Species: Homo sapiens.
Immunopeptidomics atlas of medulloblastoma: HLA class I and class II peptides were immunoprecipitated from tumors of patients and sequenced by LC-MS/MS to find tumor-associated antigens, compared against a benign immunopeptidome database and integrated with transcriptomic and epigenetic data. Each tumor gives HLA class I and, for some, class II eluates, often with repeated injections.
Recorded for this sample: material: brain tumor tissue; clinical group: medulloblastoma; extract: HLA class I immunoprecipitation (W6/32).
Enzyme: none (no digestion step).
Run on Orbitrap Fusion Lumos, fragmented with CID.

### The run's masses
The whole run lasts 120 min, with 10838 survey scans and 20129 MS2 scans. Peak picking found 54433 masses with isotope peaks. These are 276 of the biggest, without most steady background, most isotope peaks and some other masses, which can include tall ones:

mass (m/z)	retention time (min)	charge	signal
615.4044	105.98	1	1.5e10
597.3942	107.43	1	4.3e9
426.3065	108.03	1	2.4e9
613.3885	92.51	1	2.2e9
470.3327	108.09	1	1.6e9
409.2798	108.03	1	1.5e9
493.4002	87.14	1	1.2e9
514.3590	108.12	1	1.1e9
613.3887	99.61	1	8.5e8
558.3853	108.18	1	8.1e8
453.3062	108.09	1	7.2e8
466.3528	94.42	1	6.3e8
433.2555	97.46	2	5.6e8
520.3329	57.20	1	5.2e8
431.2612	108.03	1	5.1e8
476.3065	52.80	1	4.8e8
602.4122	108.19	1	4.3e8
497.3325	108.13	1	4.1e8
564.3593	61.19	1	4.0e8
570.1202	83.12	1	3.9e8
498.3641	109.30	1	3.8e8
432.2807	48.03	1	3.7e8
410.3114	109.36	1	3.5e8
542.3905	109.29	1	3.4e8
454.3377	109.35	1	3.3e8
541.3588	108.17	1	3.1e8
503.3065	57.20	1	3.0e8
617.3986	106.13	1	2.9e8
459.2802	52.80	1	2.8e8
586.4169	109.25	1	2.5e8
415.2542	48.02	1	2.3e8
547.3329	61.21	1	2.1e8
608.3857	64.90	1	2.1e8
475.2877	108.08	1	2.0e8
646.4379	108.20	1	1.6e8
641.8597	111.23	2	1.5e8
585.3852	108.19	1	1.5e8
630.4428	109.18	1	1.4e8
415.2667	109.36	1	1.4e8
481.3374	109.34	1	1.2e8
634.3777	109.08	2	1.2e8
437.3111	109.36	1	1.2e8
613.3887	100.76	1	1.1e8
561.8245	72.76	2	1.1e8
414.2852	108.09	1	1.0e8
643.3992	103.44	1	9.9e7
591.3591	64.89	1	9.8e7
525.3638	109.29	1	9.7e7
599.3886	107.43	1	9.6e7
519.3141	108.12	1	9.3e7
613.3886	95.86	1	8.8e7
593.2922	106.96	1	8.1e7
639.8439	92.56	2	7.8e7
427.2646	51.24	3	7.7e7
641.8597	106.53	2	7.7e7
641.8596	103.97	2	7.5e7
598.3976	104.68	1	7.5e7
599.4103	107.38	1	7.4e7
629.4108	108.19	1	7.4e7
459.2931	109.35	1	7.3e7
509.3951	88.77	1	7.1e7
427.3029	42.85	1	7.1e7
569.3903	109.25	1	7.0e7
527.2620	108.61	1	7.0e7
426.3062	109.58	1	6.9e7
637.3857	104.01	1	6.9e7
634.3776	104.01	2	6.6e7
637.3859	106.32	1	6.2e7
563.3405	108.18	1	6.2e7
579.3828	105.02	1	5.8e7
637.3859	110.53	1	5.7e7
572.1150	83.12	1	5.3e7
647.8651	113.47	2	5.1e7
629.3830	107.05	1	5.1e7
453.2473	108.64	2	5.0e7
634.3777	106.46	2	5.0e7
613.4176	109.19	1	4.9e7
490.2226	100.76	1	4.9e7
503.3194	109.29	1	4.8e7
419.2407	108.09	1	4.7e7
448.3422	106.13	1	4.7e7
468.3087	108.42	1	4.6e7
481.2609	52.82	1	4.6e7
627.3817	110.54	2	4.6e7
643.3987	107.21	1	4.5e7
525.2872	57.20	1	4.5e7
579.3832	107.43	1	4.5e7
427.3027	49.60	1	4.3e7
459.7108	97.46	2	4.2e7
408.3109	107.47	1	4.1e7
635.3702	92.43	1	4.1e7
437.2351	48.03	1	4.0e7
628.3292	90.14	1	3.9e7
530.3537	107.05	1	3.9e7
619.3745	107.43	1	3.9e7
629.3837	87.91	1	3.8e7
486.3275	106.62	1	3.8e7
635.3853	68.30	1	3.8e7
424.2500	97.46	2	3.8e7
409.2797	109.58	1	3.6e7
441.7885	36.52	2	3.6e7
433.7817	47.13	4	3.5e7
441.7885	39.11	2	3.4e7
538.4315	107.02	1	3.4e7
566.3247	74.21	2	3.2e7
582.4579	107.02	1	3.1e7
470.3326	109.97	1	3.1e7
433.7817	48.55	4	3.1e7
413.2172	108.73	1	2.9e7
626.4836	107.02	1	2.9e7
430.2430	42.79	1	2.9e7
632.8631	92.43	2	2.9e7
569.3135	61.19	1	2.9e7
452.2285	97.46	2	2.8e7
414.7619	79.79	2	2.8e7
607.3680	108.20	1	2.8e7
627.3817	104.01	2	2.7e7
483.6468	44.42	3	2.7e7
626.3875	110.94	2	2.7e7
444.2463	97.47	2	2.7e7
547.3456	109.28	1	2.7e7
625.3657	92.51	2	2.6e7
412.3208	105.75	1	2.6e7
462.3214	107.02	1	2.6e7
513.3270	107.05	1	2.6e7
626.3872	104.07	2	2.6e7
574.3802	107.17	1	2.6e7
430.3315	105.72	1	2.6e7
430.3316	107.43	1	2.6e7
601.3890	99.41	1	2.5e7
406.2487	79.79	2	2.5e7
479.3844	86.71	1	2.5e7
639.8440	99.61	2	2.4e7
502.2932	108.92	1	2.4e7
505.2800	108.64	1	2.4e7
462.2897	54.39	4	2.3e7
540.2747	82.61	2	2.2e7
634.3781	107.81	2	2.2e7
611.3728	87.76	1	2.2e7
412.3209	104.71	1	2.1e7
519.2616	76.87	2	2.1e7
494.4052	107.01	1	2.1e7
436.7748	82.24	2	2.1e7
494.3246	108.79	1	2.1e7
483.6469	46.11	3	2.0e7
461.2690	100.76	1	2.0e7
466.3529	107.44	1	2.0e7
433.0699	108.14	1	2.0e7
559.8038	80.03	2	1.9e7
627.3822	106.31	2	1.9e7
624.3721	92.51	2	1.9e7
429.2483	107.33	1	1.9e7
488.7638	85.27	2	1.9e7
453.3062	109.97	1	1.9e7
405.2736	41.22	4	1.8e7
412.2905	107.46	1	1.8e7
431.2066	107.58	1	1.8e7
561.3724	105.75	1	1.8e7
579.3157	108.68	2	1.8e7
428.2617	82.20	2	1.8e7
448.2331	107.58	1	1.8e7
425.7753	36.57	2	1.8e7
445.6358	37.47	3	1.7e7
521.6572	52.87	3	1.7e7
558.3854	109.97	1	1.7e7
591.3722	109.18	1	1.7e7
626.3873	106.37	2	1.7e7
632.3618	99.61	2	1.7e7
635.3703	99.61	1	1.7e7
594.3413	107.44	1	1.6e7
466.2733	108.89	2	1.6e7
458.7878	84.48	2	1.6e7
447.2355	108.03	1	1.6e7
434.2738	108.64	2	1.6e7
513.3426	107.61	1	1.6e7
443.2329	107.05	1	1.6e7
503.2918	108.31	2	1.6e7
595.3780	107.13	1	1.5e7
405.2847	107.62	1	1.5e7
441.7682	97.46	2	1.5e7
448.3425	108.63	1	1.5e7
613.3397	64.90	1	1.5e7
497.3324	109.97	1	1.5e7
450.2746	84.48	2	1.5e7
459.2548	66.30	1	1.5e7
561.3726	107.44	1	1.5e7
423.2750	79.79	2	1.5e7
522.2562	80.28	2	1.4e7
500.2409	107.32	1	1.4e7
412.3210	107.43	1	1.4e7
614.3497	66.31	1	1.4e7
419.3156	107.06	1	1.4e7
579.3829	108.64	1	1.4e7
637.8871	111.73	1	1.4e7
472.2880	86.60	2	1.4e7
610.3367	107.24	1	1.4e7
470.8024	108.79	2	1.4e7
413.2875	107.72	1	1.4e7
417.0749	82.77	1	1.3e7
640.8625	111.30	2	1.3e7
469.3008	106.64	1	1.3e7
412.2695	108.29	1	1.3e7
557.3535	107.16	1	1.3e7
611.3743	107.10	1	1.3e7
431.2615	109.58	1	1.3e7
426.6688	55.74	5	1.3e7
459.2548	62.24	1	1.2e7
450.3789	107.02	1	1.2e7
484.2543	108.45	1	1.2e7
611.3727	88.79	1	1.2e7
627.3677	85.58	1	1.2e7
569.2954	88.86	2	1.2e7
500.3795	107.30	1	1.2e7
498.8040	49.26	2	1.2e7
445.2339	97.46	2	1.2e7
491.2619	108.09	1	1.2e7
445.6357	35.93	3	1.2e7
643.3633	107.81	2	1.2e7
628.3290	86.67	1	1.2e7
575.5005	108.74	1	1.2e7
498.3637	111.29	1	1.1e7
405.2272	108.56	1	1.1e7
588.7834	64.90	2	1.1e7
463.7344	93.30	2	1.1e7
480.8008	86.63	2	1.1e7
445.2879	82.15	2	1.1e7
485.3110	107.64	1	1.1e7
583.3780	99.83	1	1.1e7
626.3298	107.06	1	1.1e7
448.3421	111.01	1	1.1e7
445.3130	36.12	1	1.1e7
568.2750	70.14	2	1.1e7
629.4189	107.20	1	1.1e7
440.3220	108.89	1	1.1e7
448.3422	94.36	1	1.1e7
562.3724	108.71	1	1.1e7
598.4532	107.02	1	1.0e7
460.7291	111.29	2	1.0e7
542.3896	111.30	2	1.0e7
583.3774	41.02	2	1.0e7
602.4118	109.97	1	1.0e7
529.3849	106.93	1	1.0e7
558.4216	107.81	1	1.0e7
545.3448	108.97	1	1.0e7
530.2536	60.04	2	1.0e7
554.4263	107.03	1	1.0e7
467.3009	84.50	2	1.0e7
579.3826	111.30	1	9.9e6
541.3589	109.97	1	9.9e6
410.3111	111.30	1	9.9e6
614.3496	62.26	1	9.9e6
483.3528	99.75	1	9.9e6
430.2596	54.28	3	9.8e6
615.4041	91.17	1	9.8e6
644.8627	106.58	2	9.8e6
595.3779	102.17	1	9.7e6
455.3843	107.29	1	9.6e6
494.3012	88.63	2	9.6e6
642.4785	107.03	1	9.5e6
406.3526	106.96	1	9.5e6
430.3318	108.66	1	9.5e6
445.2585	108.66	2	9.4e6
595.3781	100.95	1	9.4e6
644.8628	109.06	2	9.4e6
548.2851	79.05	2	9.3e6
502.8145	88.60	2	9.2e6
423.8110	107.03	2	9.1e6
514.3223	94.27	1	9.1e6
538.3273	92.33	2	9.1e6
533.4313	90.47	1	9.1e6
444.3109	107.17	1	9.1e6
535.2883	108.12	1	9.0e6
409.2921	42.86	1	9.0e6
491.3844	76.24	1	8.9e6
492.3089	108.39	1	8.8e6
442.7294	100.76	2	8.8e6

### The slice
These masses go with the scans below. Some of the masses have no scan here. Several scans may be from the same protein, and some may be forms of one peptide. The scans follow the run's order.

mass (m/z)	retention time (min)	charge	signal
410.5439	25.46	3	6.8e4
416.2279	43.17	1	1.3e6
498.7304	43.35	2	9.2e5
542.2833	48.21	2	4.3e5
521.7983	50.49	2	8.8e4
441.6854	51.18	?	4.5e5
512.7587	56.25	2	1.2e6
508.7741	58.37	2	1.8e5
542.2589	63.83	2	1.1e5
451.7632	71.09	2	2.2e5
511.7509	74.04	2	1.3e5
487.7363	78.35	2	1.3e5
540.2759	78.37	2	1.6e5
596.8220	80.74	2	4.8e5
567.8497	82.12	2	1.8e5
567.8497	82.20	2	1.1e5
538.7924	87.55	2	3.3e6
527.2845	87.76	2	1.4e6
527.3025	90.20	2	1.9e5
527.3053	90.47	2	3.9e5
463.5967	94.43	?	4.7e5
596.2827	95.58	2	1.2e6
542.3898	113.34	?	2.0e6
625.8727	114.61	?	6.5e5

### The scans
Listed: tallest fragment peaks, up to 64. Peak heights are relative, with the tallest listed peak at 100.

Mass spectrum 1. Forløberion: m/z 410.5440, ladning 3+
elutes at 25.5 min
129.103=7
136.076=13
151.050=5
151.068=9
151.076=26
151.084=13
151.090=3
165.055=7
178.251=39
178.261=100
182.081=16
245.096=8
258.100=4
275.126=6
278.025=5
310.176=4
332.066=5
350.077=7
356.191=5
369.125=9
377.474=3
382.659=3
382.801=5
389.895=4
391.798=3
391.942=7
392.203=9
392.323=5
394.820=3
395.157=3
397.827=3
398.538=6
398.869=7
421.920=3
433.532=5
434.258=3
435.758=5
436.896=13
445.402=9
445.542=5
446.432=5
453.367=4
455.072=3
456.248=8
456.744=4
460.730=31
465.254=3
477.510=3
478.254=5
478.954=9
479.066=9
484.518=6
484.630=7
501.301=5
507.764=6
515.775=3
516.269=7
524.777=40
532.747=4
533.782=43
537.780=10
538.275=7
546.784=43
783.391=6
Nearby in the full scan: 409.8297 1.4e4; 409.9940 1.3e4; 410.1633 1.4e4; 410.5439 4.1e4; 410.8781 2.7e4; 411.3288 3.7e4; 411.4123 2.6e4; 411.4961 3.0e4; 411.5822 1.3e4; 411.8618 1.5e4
Peptide: HHRINFDKY
Certainty: strong
Other possibilities: none found
Peak identities: imm Y at 136.076, y1 at 182.081, b2 at 275.126, y2 at 310.176, b7++ at 460.730, y7++ at 478.254, b8-H2O++ at 515.775, b8-NH3++ at 516.269, b8++ at 524.777, y8-H2O++ at 537.780, y8-NH3++ at 538.275, y8++ at 546.784

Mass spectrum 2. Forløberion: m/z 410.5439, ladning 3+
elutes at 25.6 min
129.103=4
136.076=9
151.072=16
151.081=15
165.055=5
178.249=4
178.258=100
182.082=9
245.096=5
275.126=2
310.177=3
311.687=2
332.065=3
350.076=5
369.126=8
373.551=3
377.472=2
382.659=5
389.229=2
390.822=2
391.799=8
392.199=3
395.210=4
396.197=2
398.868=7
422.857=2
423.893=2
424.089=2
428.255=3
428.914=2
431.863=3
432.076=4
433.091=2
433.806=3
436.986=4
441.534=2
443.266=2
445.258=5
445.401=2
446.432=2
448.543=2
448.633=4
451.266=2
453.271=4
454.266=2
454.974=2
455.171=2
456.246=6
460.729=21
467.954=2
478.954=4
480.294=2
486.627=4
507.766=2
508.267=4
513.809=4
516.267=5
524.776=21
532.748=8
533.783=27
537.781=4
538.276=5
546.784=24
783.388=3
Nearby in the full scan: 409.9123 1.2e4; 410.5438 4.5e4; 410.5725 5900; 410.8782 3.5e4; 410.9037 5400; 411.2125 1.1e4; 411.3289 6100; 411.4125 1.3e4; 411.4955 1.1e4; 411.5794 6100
Same precursor as scan 1 and at about the same time. Shared peaks include that scan's b2, b7++, b8++, y1, y2 and y8++.
Peptide: HHRINFDKY
Certainty: very strong
Other possibilities: none found
Peak identities: imm Y at 136.076, y1 at 182.082, b2 at 275.126, y2 at 310.177, b7++ at 460.729, b8-NH3++ at 516.267, b8++ at 524.776, y8-H2O++ at 537.781, y8-NH3++ at 538.276, y8++ at 546.784

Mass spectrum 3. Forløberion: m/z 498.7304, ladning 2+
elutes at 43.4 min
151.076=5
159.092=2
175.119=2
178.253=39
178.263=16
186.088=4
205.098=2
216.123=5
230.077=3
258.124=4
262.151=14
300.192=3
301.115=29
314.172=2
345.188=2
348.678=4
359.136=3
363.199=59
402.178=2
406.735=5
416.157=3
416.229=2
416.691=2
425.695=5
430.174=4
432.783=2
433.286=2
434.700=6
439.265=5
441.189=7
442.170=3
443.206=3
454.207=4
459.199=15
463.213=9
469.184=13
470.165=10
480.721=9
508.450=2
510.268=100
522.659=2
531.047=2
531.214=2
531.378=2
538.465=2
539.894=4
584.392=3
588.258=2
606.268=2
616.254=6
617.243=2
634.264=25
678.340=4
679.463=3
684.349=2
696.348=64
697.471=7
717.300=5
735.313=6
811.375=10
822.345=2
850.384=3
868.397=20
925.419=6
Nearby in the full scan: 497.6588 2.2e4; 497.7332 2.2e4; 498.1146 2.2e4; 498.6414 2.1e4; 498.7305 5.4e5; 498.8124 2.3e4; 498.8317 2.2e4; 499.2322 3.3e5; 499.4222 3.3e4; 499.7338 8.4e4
Peptide: AGGDWFTSR
Certainty: very strong
Other possibilities: none found
Peak identities: imm W at 159.092, y1 at 175.119, b3 at 186.088, GGD internal at 230.077, y2 at 262.151, b4 at 301.115, y3-H2O at 345.188, y5++ at 348.678, GDW internal at 359.136, y3 at 363.199, GGDW internal at 416.157, y7-H2O++ at 425.695, y7++ at 434.700, y8-H2O++ at 454.207, y8++ at 463.213, b5-H2O at 469.184, y4 at 510.268, a6 at 606.268, b6-H2O at 616.254, b6 at 634.264, y5-H2O at 678.340, y5 at 696.348, b7-H2O at 717.300, b7 at 735.313, y6 at 811.375, b8 at 822.345, y7-H2O at 850.384, y7 at 868.397, y8 at 925.419

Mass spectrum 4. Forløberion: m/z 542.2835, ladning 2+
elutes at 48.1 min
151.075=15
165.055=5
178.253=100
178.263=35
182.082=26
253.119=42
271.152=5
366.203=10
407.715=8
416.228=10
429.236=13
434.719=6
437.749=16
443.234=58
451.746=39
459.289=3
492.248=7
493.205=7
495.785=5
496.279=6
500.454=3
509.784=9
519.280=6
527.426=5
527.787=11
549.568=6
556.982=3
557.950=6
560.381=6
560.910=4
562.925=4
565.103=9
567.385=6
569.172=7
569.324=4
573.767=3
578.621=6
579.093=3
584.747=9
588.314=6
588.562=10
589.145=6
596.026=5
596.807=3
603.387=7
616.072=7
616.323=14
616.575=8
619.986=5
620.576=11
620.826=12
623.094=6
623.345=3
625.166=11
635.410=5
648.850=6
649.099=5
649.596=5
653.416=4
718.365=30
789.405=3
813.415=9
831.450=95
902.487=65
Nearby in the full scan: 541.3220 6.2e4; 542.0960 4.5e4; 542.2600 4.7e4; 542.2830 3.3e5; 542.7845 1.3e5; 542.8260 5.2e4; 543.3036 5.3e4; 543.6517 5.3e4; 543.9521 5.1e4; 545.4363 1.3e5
Peptide: NRYGNIIAY
Certainty: moderate
Other possibilities: NRYANVIAY (very weak)
Different peptides fit this precursor.
Peak identities for the first candidate: y1 at 182.082, y2 at 253.119, b2 at 271.152, y3 at 366.203, b7-NH3++ at 407.715, b7++ at 416.228, b8-NH3++ at 443.234, b8++ at 451.746, b6 at 718.365, y7 at 813.415, b7 at 831.450, b8 at 902.487

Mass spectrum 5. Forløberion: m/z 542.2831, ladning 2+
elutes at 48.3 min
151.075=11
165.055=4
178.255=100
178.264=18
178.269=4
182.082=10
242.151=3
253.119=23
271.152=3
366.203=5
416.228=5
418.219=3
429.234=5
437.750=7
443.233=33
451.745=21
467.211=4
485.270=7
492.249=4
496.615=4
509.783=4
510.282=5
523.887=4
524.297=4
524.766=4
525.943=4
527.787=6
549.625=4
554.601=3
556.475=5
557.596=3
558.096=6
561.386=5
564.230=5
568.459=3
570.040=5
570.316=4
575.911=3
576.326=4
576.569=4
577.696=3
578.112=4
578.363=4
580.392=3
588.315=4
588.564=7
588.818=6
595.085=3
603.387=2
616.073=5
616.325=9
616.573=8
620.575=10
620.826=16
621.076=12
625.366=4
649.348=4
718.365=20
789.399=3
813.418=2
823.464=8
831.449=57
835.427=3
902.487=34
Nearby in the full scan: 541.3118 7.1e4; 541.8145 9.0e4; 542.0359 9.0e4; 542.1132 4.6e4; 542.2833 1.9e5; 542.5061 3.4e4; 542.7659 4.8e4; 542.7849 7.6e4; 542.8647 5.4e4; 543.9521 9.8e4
Peptide: NRYGNIIAY
Certainty: moderate
Other possibilities: NRYANVIAY (very weak)
Different peptides fit this precursor.
Peak identities for the first candidate: y1 at 182.082, y2 at 253.119, b2 at 271.152, y3 at 366.203, b7++ at 416.228, b8-NH3++ at 443.233, b8++ at 451.745, b6 at 718.365, y7 at 813.418, b7 at 831.449, b8 at 902.487

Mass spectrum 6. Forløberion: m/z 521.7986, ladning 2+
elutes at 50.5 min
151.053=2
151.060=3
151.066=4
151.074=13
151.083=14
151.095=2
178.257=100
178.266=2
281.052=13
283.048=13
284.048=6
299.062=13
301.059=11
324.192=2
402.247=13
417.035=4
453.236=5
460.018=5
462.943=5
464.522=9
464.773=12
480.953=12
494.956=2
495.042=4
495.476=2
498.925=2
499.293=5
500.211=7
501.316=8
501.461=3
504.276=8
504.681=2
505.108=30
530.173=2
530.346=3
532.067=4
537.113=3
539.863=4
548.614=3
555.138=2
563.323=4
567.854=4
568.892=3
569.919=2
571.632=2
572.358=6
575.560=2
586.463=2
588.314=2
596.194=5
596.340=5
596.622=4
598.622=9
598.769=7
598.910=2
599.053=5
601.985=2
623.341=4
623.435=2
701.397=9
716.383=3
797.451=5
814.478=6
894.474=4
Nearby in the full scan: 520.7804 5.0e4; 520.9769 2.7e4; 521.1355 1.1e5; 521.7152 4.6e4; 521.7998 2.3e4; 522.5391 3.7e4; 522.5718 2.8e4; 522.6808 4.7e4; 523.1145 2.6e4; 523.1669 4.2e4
Peptide: EVIEAVRNL
Certainty: strong
Other possibilities: none found
Peak identities: b3-H2O at 324.192, y3 at 402.247, b4-H2O at 453.236, y4 at 501.316, y5 at 572.358, b6-H2O at 623.341, y6 at 701.397, b7 at 797.451, y7 at 814.478, b8-NH3 at 894.474

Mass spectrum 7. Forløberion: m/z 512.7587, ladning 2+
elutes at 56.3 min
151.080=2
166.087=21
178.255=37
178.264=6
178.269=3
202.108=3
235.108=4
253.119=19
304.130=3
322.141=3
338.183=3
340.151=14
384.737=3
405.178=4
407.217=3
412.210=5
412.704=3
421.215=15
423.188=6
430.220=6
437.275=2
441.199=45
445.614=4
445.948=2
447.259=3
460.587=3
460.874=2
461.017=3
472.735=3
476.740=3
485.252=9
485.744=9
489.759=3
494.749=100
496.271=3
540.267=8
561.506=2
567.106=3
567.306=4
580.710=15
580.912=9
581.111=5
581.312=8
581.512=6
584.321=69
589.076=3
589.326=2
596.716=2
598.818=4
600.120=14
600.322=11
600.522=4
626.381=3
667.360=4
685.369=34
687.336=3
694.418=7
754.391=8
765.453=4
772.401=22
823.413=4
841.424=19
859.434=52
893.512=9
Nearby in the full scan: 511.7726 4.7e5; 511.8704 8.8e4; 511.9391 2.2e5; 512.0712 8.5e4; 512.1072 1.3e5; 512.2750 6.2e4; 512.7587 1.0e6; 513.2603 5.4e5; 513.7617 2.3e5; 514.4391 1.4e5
Peptide: SHLFVTSSF
Certainty: very strong
Other possibilities: none found
Peak identities: y1 at 166.087, y2-H2O at 235.108, y2 at 253.119, y3-H2O at 322.141, b3 at 338.183, y3 at 340.151, b8-H2O++ at 421.215, y4-H2O at 423.188, b8++ at 430.220, y4 at 441.199, b4 at 485.252, y5 at 540.267, b5 at 584.321, b6-H2O at 667.360, b6 at 685.369, y6 at 687.336, b7-H2O at 754.391, b7 at 772.401, b8-H2O at 841.424, b8 at 859.434

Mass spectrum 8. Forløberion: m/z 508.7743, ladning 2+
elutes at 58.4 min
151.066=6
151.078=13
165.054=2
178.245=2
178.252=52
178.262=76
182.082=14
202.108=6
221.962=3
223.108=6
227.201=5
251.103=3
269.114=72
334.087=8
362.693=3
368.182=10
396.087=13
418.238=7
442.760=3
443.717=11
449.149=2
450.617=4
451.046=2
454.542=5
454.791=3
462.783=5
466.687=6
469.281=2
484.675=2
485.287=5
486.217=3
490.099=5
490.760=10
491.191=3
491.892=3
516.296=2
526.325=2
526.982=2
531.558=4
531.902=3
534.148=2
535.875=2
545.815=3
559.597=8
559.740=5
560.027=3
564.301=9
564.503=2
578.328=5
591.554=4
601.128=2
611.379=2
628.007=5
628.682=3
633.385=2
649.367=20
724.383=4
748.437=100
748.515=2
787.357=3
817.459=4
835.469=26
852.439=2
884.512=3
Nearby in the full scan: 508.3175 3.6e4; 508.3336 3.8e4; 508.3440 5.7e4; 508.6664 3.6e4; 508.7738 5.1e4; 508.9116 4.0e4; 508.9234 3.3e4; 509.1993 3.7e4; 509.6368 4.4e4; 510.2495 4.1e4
Peptide: DHVILAVSY
Certainty: strong
Other possibilities: none found
Peak identities: y1 at 182.082, y2-H2O at 251.103, y2 at 269.114, y3 at 368.182, b8++ at 418.238, b5 at 578.328, b6 at 649.367, b7 at 748.437, b8-H2O at 817.459, b8 at 835.469

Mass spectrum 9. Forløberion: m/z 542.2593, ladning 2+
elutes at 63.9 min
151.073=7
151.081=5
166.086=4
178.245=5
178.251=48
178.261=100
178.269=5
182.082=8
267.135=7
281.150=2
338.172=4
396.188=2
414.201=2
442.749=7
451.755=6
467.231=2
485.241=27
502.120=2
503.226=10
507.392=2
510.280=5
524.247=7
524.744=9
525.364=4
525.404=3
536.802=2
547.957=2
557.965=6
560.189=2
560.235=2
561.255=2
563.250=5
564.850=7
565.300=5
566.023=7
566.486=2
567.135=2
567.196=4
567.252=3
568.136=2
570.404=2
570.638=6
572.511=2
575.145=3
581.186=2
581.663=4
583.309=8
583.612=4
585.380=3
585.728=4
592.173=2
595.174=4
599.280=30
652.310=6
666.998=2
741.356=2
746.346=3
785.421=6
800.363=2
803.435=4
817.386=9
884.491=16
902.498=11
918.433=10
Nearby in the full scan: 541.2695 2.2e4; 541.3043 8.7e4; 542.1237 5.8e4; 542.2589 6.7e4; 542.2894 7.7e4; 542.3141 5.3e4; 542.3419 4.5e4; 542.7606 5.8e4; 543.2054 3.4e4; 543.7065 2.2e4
Peptide: EVNAGQFATF
Certainty: very strong
Other possibilities: none found
Peak identities: y1 at 166.086, y2 at 267.135, y3 at 338.172, b4-H2O at 396.188, b4 at 414.201, y4-H2O at 467.231, y4 at 485.241, b6 at 599.280, y6-H2O at 652.310, y7 at 741.356, b7 at 746.346, b8-NH3 at 800.363, b8 at 817.386, b9 at 918.433

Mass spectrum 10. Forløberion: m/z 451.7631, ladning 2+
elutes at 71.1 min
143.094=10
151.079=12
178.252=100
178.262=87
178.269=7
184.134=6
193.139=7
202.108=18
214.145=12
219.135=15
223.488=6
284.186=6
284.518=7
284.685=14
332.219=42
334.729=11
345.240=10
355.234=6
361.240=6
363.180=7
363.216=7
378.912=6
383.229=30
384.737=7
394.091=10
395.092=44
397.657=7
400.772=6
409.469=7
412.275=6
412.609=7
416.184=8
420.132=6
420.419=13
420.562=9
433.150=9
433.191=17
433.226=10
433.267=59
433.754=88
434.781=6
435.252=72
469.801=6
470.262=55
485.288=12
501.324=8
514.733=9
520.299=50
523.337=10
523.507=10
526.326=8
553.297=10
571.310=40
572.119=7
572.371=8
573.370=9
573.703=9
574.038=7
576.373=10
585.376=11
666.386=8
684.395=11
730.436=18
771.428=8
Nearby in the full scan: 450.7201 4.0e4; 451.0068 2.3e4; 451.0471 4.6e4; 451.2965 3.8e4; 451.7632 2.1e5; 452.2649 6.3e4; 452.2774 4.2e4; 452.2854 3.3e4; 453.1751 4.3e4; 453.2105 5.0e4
Peptide: ATPLSTLSL
Certainty: very strong
Other possibilities: none found
Peak identities: y2 at 219.135, y3 at 332.219, a4 at 355.234, b4 at 383.229, y4 at 433.267, b5 at 470.262, y5 at 520.299, b6-H2O at 553.297, b6 at 571.310, b7-H2O at 666.386, b7 at 684.395, y7 at 730.436, b8 at 771.428

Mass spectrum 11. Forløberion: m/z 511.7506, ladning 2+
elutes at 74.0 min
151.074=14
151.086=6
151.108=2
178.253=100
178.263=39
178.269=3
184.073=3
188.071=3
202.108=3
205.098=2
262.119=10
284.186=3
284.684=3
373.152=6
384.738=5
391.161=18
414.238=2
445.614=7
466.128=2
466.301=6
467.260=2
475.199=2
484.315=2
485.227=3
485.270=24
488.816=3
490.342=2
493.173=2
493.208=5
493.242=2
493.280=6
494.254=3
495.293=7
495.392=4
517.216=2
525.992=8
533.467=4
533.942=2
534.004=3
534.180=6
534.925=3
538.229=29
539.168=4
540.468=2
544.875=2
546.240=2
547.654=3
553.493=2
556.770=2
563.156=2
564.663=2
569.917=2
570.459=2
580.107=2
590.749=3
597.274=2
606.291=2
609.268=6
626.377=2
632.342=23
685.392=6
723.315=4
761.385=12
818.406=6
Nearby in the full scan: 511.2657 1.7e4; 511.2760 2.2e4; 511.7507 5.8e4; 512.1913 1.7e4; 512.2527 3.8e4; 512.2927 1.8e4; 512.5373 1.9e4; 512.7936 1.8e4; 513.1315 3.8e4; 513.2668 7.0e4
Peptide: TVVNAFEGW
Certainty: very strong
Other possibilities: none found
Peak identities: y1 at 205.098, y2 at 262.119, y3-H2O at 373.152, y3 at 391.161, b4 at 414.238, b5-H2O at 467.260, b5 at 485.270, y4 at 538.229, y5 at 609.268, b6 at 632.342, y6 at 723.315, b7 at 761.385, b8 at 818.406

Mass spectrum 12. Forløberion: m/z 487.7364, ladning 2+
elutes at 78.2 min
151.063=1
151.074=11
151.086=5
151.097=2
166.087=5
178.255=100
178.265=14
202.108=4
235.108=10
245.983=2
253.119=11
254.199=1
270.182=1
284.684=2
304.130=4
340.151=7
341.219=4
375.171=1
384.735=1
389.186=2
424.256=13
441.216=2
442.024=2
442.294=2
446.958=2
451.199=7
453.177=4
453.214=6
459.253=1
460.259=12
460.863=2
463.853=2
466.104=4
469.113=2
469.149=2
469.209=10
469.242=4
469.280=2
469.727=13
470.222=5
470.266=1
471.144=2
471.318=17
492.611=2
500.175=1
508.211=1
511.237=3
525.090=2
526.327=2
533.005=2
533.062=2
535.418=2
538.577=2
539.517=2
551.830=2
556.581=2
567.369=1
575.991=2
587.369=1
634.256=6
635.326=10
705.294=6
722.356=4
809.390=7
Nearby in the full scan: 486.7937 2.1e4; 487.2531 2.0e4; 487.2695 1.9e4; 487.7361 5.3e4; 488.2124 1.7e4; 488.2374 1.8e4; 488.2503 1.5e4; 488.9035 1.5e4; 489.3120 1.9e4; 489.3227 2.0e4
Peptide: GVIAM[+15.9949]FSSF
Certainty: very strong
Other possibilities: none found
Peak identities: y1 at 166.087, y2-H2O at 235.108, y2 at 253.119, b3 at 270.182, y3 at 340.151, b4 at 341.219, b5-CH4SO at 424.256, y4-H2O at 469.209, y5 at 634.256, b6 at 635.326, y6 at 705.294, b7 at 722.356, b8 at 809.390

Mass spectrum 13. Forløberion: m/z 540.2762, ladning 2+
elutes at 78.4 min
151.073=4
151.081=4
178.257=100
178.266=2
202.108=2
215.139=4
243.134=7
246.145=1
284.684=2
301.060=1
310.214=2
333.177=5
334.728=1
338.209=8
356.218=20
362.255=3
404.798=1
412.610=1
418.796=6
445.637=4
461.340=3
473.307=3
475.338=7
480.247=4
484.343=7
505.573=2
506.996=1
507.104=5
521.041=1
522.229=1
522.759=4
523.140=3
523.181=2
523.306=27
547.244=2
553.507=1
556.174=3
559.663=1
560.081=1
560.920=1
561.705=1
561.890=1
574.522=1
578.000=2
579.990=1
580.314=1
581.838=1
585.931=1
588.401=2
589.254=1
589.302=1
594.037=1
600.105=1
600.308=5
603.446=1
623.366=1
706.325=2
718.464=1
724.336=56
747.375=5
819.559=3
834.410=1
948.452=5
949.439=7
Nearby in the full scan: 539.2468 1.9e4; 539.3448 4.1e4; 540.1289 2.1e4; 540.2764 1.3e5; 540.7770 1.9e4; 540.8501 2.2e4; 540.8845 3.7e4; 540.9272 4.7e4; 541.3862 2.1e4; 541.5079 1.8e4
Peptide: EIIPM[+15.9949]FSNL
Certainty: very strong
Other possibilities: none found
Peak identities: a2 at 215.139, b2 at 243.134, y2 at 246.145, y3 at 333.177, b3-H2O at 338.209, b3 at 356.218, y4 at 480.247, b5 at 600.308, y6-H2O at 706.325, y6 at 724.336, b6 at 747.375, b7 at 834.410, b8 at 948.452

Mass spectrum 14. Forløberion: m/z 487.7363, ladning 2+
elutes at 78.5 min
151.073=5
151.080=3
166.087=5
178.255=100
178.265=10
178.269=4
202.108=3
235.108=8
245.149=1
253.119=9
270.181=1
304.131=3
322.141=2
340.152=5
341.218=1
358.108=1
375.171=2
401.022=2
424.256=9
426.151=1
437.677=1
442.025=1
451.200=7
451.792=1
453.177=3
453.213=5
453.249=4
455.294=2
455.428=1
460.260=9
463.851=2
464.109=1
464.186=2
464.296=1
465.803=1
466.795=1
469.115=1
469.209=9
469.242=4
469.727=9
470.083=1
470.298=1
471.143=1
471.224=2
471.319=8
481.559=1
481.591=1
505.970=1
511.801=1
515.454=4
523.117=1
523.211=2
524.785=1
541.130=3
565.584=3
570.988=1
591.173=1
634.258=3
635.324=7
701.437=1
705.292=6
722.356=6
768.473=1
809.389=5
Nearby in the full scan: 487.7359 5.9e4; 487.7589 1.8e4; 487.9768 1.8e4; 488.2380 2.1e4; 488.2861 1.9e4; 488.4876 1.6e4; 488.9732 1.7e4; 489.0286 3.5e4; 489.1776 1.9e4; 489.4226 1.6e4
The same precursor as scan 12 and at about the same time. Recurring here: scan 12's b6, b7, b8, y1, y2, y3, y5 and y6.
Peptide: GVIAM[+15.9949]FSSF
Certainty: very strong
Other possibilities: none found
Peak identities: y1 at 166.087, y2-H2O at 235.108, y2 at 253.119, b3 at 270.181, y3-H2O at 322.141, y3 at 340.152, b4 at 341.218, b5-CH4SO at 424.256, y4-H2O at 469.209, y5 at 634.258, b6 at 635.324, y6 at 705.292, b7 at 722.356, b8 at 809.389

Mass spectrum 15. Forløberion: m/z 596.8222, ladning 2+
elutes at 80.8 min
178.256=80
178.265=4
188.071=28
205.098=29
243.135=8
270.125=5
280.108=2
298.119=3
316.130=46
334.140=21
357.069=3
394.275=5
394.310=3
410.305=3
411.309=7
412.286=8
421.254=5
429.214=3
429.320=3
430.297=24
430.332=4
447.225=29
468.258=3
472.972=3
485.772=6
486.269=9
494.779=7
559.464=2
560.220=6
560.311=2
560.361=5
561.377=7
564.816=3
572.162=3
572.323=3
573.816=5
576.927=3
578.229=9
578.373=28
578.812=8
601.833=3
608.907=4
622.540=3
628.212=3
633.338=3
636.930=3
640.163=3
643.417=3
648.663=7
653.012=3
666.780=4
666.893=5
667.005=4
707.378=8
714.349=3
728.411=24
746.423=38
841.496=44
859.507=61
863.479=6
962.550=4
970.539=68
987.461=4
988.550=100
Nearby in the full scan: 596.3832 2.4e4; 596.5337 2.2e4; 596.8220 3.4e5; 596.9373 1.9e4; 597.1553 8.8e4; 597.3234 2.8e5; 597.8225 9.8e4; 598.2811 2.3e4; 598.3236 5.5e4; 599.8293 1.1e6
Peptide: ETVRFLLEW
Certainty: very strong
Other possibilities: none found
Peak identities: y1 at 205.098, LE internal at 243.135, y2-H2O at 316.130, y2 at 334.140, b7-H2O++ at 421.254, y3-H2O at 429.214, y3 at 447.225, b4-H2O at 468.258, b8-H2O++ at 485.772, b4 at 486.269, b8++ at 494.779, y4 at 560.311, b5 at 633.338, y5 at 707.378, b6-H2O at 728.411, b6 at 746.423, b7-H2O at 841.496, b7 at 859.507, y6 at 863.479, y7 at 962.550, b8-H2O at 970.539, b8 at 988.550

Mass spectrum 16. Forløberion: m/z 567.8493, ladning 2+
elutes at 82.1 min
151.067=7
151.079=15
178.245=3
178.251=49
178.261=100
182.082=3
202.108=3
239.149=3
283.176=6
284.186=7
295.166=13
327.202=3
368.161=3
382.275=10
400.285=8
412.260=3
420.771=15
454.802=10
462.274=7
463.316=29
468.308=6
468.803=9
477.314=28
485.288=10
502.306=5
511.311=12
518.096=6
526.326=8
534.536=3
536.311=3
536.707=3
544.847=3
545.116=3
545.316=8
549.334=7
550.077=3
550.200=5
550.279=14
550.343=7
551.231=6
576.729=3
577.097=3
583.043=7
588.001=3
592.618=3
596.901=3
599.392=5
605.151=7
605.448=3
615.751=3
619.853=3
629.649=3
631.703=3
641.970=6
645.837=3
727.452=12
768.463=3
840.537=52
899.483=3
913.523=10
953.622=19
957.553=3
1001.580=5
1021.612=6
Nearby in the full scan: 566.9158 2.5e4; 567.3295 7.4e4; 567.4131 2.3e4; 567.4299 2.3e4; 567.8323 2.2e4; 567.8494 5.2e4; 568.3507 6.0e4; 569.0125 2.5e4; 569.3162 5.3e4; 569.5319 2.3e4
Peptide: IPKIFQILY
Certainty: very strong
Other possibilities: none found
Peak identities: y1 at 182.082, y2 at 295.166, b7-NH3++ at 412.260, b7++ at 420.771, b8-H2O++ at 468.308, b8-NH3++ at 468.803, b8++ at 477.314, IFQI internal at 502.306, y8++ at 511.311, y4 at 536.311, b5 at 599.392, b6 at 727.452, b7 at 840.537, b8 at 953.622, y8 at 1021.612

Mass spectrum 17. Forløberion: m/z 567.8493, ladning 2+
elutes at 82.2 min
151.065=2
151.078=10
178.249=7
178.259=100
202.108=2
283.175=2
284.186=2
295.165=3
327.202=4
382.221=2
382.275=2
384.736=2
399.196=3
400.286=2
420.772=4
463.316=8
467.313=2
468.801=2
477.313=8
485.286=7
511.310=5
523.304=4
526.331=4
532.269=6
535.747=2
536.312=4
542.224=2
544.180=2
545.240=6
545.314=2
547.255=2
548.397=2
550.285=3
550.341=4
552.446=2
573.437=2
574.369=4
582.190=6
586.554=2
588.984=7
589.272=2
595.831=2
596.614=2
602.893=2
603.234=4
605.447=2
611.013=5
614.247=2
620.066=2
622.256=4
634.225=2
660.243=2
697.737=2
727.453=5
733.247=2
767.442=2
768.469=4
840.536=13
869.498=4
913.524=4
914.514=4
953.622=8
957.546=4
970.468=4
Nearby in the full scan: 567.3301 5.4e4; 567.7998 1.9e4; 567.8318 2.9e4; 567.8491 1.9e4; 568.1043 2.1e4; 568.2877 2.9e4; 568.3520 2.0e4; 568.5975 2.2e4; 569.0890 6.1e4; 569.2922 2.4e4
The same precursor as scan 16 and at about the same time. Recurring here: that scan's b6, b7, b7++, b8, b8++, y2, y4 and y8++.
Peptide: IPKIFQILY
Certainty: strong
Other possibilities: none found
Peak identities: y2 at 295.165, b7++ at 420.772, b8-NH3++ at 468.801, b8++ at 477.313, y8++ at 511.310, y4 at 536.312, b6 at 727.453, b7 at 840.536, b8 at 953.622

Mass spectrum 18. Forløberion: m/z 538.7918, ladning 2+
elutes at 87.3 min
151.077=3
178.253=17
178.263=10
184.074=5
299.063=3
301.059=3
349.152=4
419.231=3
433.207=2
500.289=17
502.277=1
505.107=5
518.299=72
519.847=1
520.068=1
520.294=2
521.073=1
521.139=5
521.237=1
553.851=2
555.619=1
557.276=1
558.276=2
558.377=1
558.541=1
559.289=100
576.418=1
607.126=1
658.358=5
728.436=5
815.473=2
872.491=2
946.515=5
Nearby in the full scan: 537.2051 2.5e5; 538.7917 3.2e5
Peptide: TVAFVPISGW
Certainty: very strong
Other possibilities: none found
Peak identities: y3 at 349.152, b4 at 419.231, b5-H2O at 500.289, b5 at 518.299, y5 at 559.289, y6 at 658.358, b7 at 728.436, b8 at 815.473, b9 at 872.491

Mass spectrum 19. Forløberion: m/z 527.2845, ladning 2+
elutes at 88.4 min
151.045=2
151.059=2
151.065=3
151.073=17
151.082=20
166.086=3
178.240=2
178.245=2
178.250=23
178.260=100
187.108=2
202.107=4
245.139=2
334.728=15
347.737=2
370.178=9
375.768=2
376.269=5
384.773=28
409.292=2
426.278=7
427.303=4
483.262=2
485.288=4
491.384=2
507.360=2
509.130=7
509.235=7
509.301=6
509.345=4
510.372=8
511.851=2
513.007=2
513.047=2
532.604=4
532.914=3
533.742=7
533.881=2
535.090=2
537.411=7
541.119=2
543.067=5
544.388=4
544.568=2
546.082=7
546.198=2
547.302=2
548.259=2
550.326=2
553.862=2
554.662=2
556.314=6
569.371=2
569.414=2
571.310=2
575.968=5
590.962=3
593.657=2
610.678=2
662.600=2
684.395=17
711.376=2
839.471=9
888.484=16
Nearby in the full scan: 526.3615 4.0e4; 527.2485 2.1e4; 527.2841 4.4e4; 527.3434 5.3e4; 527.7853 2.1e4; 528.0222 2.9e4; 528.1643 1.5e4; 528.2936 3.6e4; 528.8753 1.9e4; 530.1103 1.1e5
Peptide: DVKDLIGFF
Certainty: strong
Other possibilities: none found
Peak identities: y1 at 166.086, a2 at 187.108, y3 at 370.178, y4 at 483.262, b5 at 571.310, b6 at 684.395, y6 at 711.376, y7 at 839.471, b8 at 888.484

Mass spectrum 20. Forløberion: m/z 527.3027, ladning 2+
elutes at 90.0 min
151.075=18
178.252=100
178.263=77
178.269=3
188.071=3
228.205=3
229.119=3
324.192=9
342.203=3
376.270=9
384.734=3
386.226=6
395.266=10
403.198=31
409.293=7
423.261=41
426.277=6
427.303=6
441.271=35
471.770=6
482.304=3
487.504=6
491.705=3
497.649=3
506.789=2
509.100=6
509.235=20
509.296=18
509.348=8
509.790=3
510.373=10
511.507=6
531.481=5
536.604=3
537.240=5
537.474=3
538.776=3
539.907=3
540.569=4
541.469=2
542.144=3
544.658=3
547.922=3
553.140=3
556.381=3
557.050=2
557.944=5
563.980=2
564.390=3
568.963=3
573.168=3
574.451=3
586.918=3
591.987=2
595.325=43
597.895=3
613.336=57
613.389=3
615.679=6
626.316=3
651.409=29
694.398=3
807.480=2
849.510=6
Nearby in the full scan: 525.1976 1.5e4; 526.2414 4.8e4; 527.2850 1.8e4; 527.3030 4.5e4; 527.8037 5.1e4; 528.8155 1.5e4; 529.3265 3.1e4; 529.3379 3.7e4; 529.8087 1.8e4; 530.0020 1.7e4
Peptide: EVIVPLPTW
Certainty: very strong
Other possibilities: none found
Peak identities: b2 at 229.119, b3-H2O at 324.192, b3 at 342.203, y3 at 403.198, b4-H2O at 423.261, b4 at 441.271, y5-H2O at 595.325, y5 at 613.336, b6 at 651.409, y6-H2O at 694.398, y7-H2O at 807.480, b8 at 849.510

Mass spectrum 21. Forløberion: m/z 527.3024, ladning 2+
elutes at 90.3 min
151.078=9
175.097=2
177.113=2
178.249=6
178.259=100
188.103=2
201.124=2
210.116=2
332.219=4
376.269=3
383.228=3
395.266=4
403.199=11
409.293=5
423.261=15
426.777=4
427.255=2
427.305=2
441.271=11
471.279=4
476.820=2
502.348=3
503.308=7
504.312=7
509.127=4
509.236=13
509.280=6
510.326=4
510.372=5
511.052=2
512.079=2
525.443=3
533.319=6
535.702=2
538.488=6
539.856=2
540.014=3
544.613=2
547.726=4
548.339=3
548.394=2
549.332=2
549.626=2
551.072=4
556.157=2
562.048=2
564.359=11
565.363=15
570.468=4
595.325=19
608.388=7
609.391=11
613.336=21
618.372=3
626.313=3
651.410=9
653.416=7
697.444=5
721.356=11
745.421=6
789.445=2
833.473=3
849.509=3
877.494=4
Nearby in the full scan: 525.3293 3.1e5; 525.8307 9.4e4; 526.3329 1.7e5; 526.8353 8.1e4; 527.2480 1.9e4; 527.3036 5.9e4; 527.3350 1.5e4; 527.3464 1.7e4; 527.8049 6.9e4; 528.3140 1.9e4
The same precursor as scan 20 and at about the same time. Shared peaks include scan 20's b4, b6, b8, y3 and y5.
Peptide: EVIVPLPTW
Certainty: strong
Other possibilities: none found
Peak identities: a2 at 201.124, y3 at 403.199, b4-H2O at 423.261, b4 at 441.271, y5-H2O at 595.325, y5 at 613.336, b6 at 651.410, b8 at 849.509

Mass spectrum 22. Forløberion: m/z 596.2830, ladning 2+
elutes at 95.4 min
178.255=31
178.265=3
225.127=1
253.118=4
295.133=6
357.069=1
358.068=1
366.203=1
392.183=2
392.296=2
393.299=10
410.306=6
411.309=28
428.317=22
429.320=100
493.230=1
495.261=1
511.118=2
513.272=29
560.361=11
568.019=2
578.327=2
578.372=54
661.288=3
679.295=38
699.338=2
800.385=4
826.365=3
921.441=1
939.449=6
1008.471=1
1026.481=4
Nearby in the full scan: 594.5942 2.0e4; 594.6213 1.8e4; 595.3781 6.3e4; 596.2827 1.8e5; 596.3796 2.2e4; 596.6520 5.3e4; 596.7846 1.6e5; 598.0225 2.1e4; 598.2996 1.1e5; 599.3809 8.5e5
Peptide: DLYTGEFLSF
Certainty: very strong
Other possibilities: none found
Peak identities: y2 at 253.118, y3 at 366.203, b3 at 392.183, b4 at 493.230, y4-H2O at 495.261, y4 at 513.272, b6-H2O at 661.288, b6 at 679.295, y6 at 699.338, y7 at 800.385, b7 at 826.365, b8-H2O at 921.441, b8 at 939.449, b9-H2O at 1008.471, b9 at 1026.481

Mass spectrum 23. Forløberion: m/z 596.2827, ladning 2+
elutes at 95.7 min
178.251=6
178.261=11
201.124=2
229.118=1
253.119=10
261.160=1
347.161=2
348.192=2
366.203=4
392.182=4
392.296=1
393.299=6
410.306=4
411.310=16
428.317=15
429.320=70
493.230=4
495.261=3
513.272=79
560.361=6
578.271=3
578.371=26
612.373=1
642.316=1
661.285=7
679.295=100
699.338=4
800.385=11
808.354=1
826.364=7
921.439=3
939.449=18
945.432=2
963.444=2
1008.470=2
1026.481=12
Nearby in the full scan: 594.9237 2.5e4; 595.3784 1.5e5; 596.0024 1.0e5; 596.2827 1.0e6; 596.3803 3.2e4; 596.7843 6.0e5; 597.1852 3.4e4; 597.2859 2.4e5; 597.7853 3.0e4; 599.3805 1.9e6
The same precursor as scan 22 and at about the same time. Recurring here: that scan's b7, b8, b9, y2, y3, y4, y6 and y7.
Peptide: DLYTGEFLSF
Certainty: very strong
Other possibilities: none found
Peak identities: a2 at 201.124, b2 at 229.118, y2 at 253.119, FL internal at 261.160, y3-H2O at 348.192, y3 at 366.203, b3 at 392.182, b4 at 493.230, y4-H2O at 495.261, y4 at 513.272, y5 at 642.316, b6-H2O at 661.285, b6 at 679.295, y6 at 699.338, y7 at 800.385, b7-H2O at 808.354, b7 at 826.364, b8-H2O at 921.439, b8 at 939.449, y8-H2O at 945.432, y8 at 963.444, b9-H2O at 1008.470, b9 at 1026.481

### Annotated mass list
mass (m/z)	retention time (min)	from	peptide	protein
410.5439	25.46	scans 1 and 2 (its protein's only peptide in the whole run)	HHRINFDKY	RPL27A (rests on one peptide)
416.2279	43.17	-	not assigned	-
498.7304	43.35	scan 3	AGGDWFTSR	PPP2R1A
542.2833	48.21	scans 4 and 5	NRYGNIIAY (uncertain)	PTPRM (or a close relative), if the peptide is right
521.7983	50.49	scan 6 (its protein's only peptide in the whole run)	EVIEAVRNL	COL14A1 (rests on one peptide)
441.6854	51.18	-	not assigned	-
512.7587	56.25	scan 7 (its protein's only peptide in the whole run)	SHLFVTSSF	DYNC1I2 (or a close relative) (rests on one peptide)
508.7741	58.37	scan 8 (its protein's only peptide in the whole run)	DHVILAVSY	GMPPB (rests on one peptide)
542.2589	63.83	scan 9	EVNAGQFATF	PTPRM
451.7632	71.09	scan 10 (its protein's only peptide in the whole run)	ATPLSTLSL	KDM1A (rests on one peptide)
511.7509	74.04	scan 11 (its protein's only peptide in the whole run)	TVVNAFEGW	DHX36 (rests on one peptide)
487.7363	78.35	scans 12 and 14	GVIAM[+15.9949]FSSF	MBTPS2
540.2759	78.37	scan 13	EIIPM[+15.9949]FSNL	PPP2R1A
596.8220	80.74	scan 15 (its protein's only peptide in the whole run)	ETVRFLLEW	RFXANK (rests on one peptide)
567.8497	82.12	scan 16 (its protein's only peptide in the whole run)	IPKIFQILY	ROCK1 (rests on one peptide)
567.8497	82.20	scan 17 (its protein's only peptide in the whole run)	IPKIFQILY	ROCK1 (rests on one peptide)
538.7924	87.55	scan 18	TVAFVPISGW	EEF1A1 (or a close relative)
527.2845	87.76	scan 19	DVKDLIGFF	MBTPS2
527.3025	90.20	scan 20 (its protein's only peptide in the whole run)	EVIVPLPTW	MORC2 (rests on one peptide)
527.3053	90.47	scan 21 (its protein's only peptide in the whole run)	EVIVPLPTW	MORC2 (rests on one peptide)
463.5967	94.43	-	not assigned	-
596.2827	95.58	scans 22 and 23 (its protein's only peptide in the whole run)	DLYTGEFLSF	ASTN2 (rests on one peptide)
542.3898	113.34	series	likely a PEG-type polymer or detergent, one of a series 44.026 Da apart in neutral mass	-
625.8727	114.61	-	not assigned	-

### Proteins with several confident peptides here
- Scans 3 and 13: 2 peptides of Serine/threonine-protein phosphatase 2A 65 kDa regulatory subunit A alpha isoform (PPP2R1A, P30153). These scans cover residues 136-144 and 204-212 of its 589 residues.
- Scans 12, 14 and 19: 2 peptides of Membrane-bound transcription factor site-2 protease (MBTPS2, O43462). These scans cover residues 83-91 and 488-496 of its 519 residues.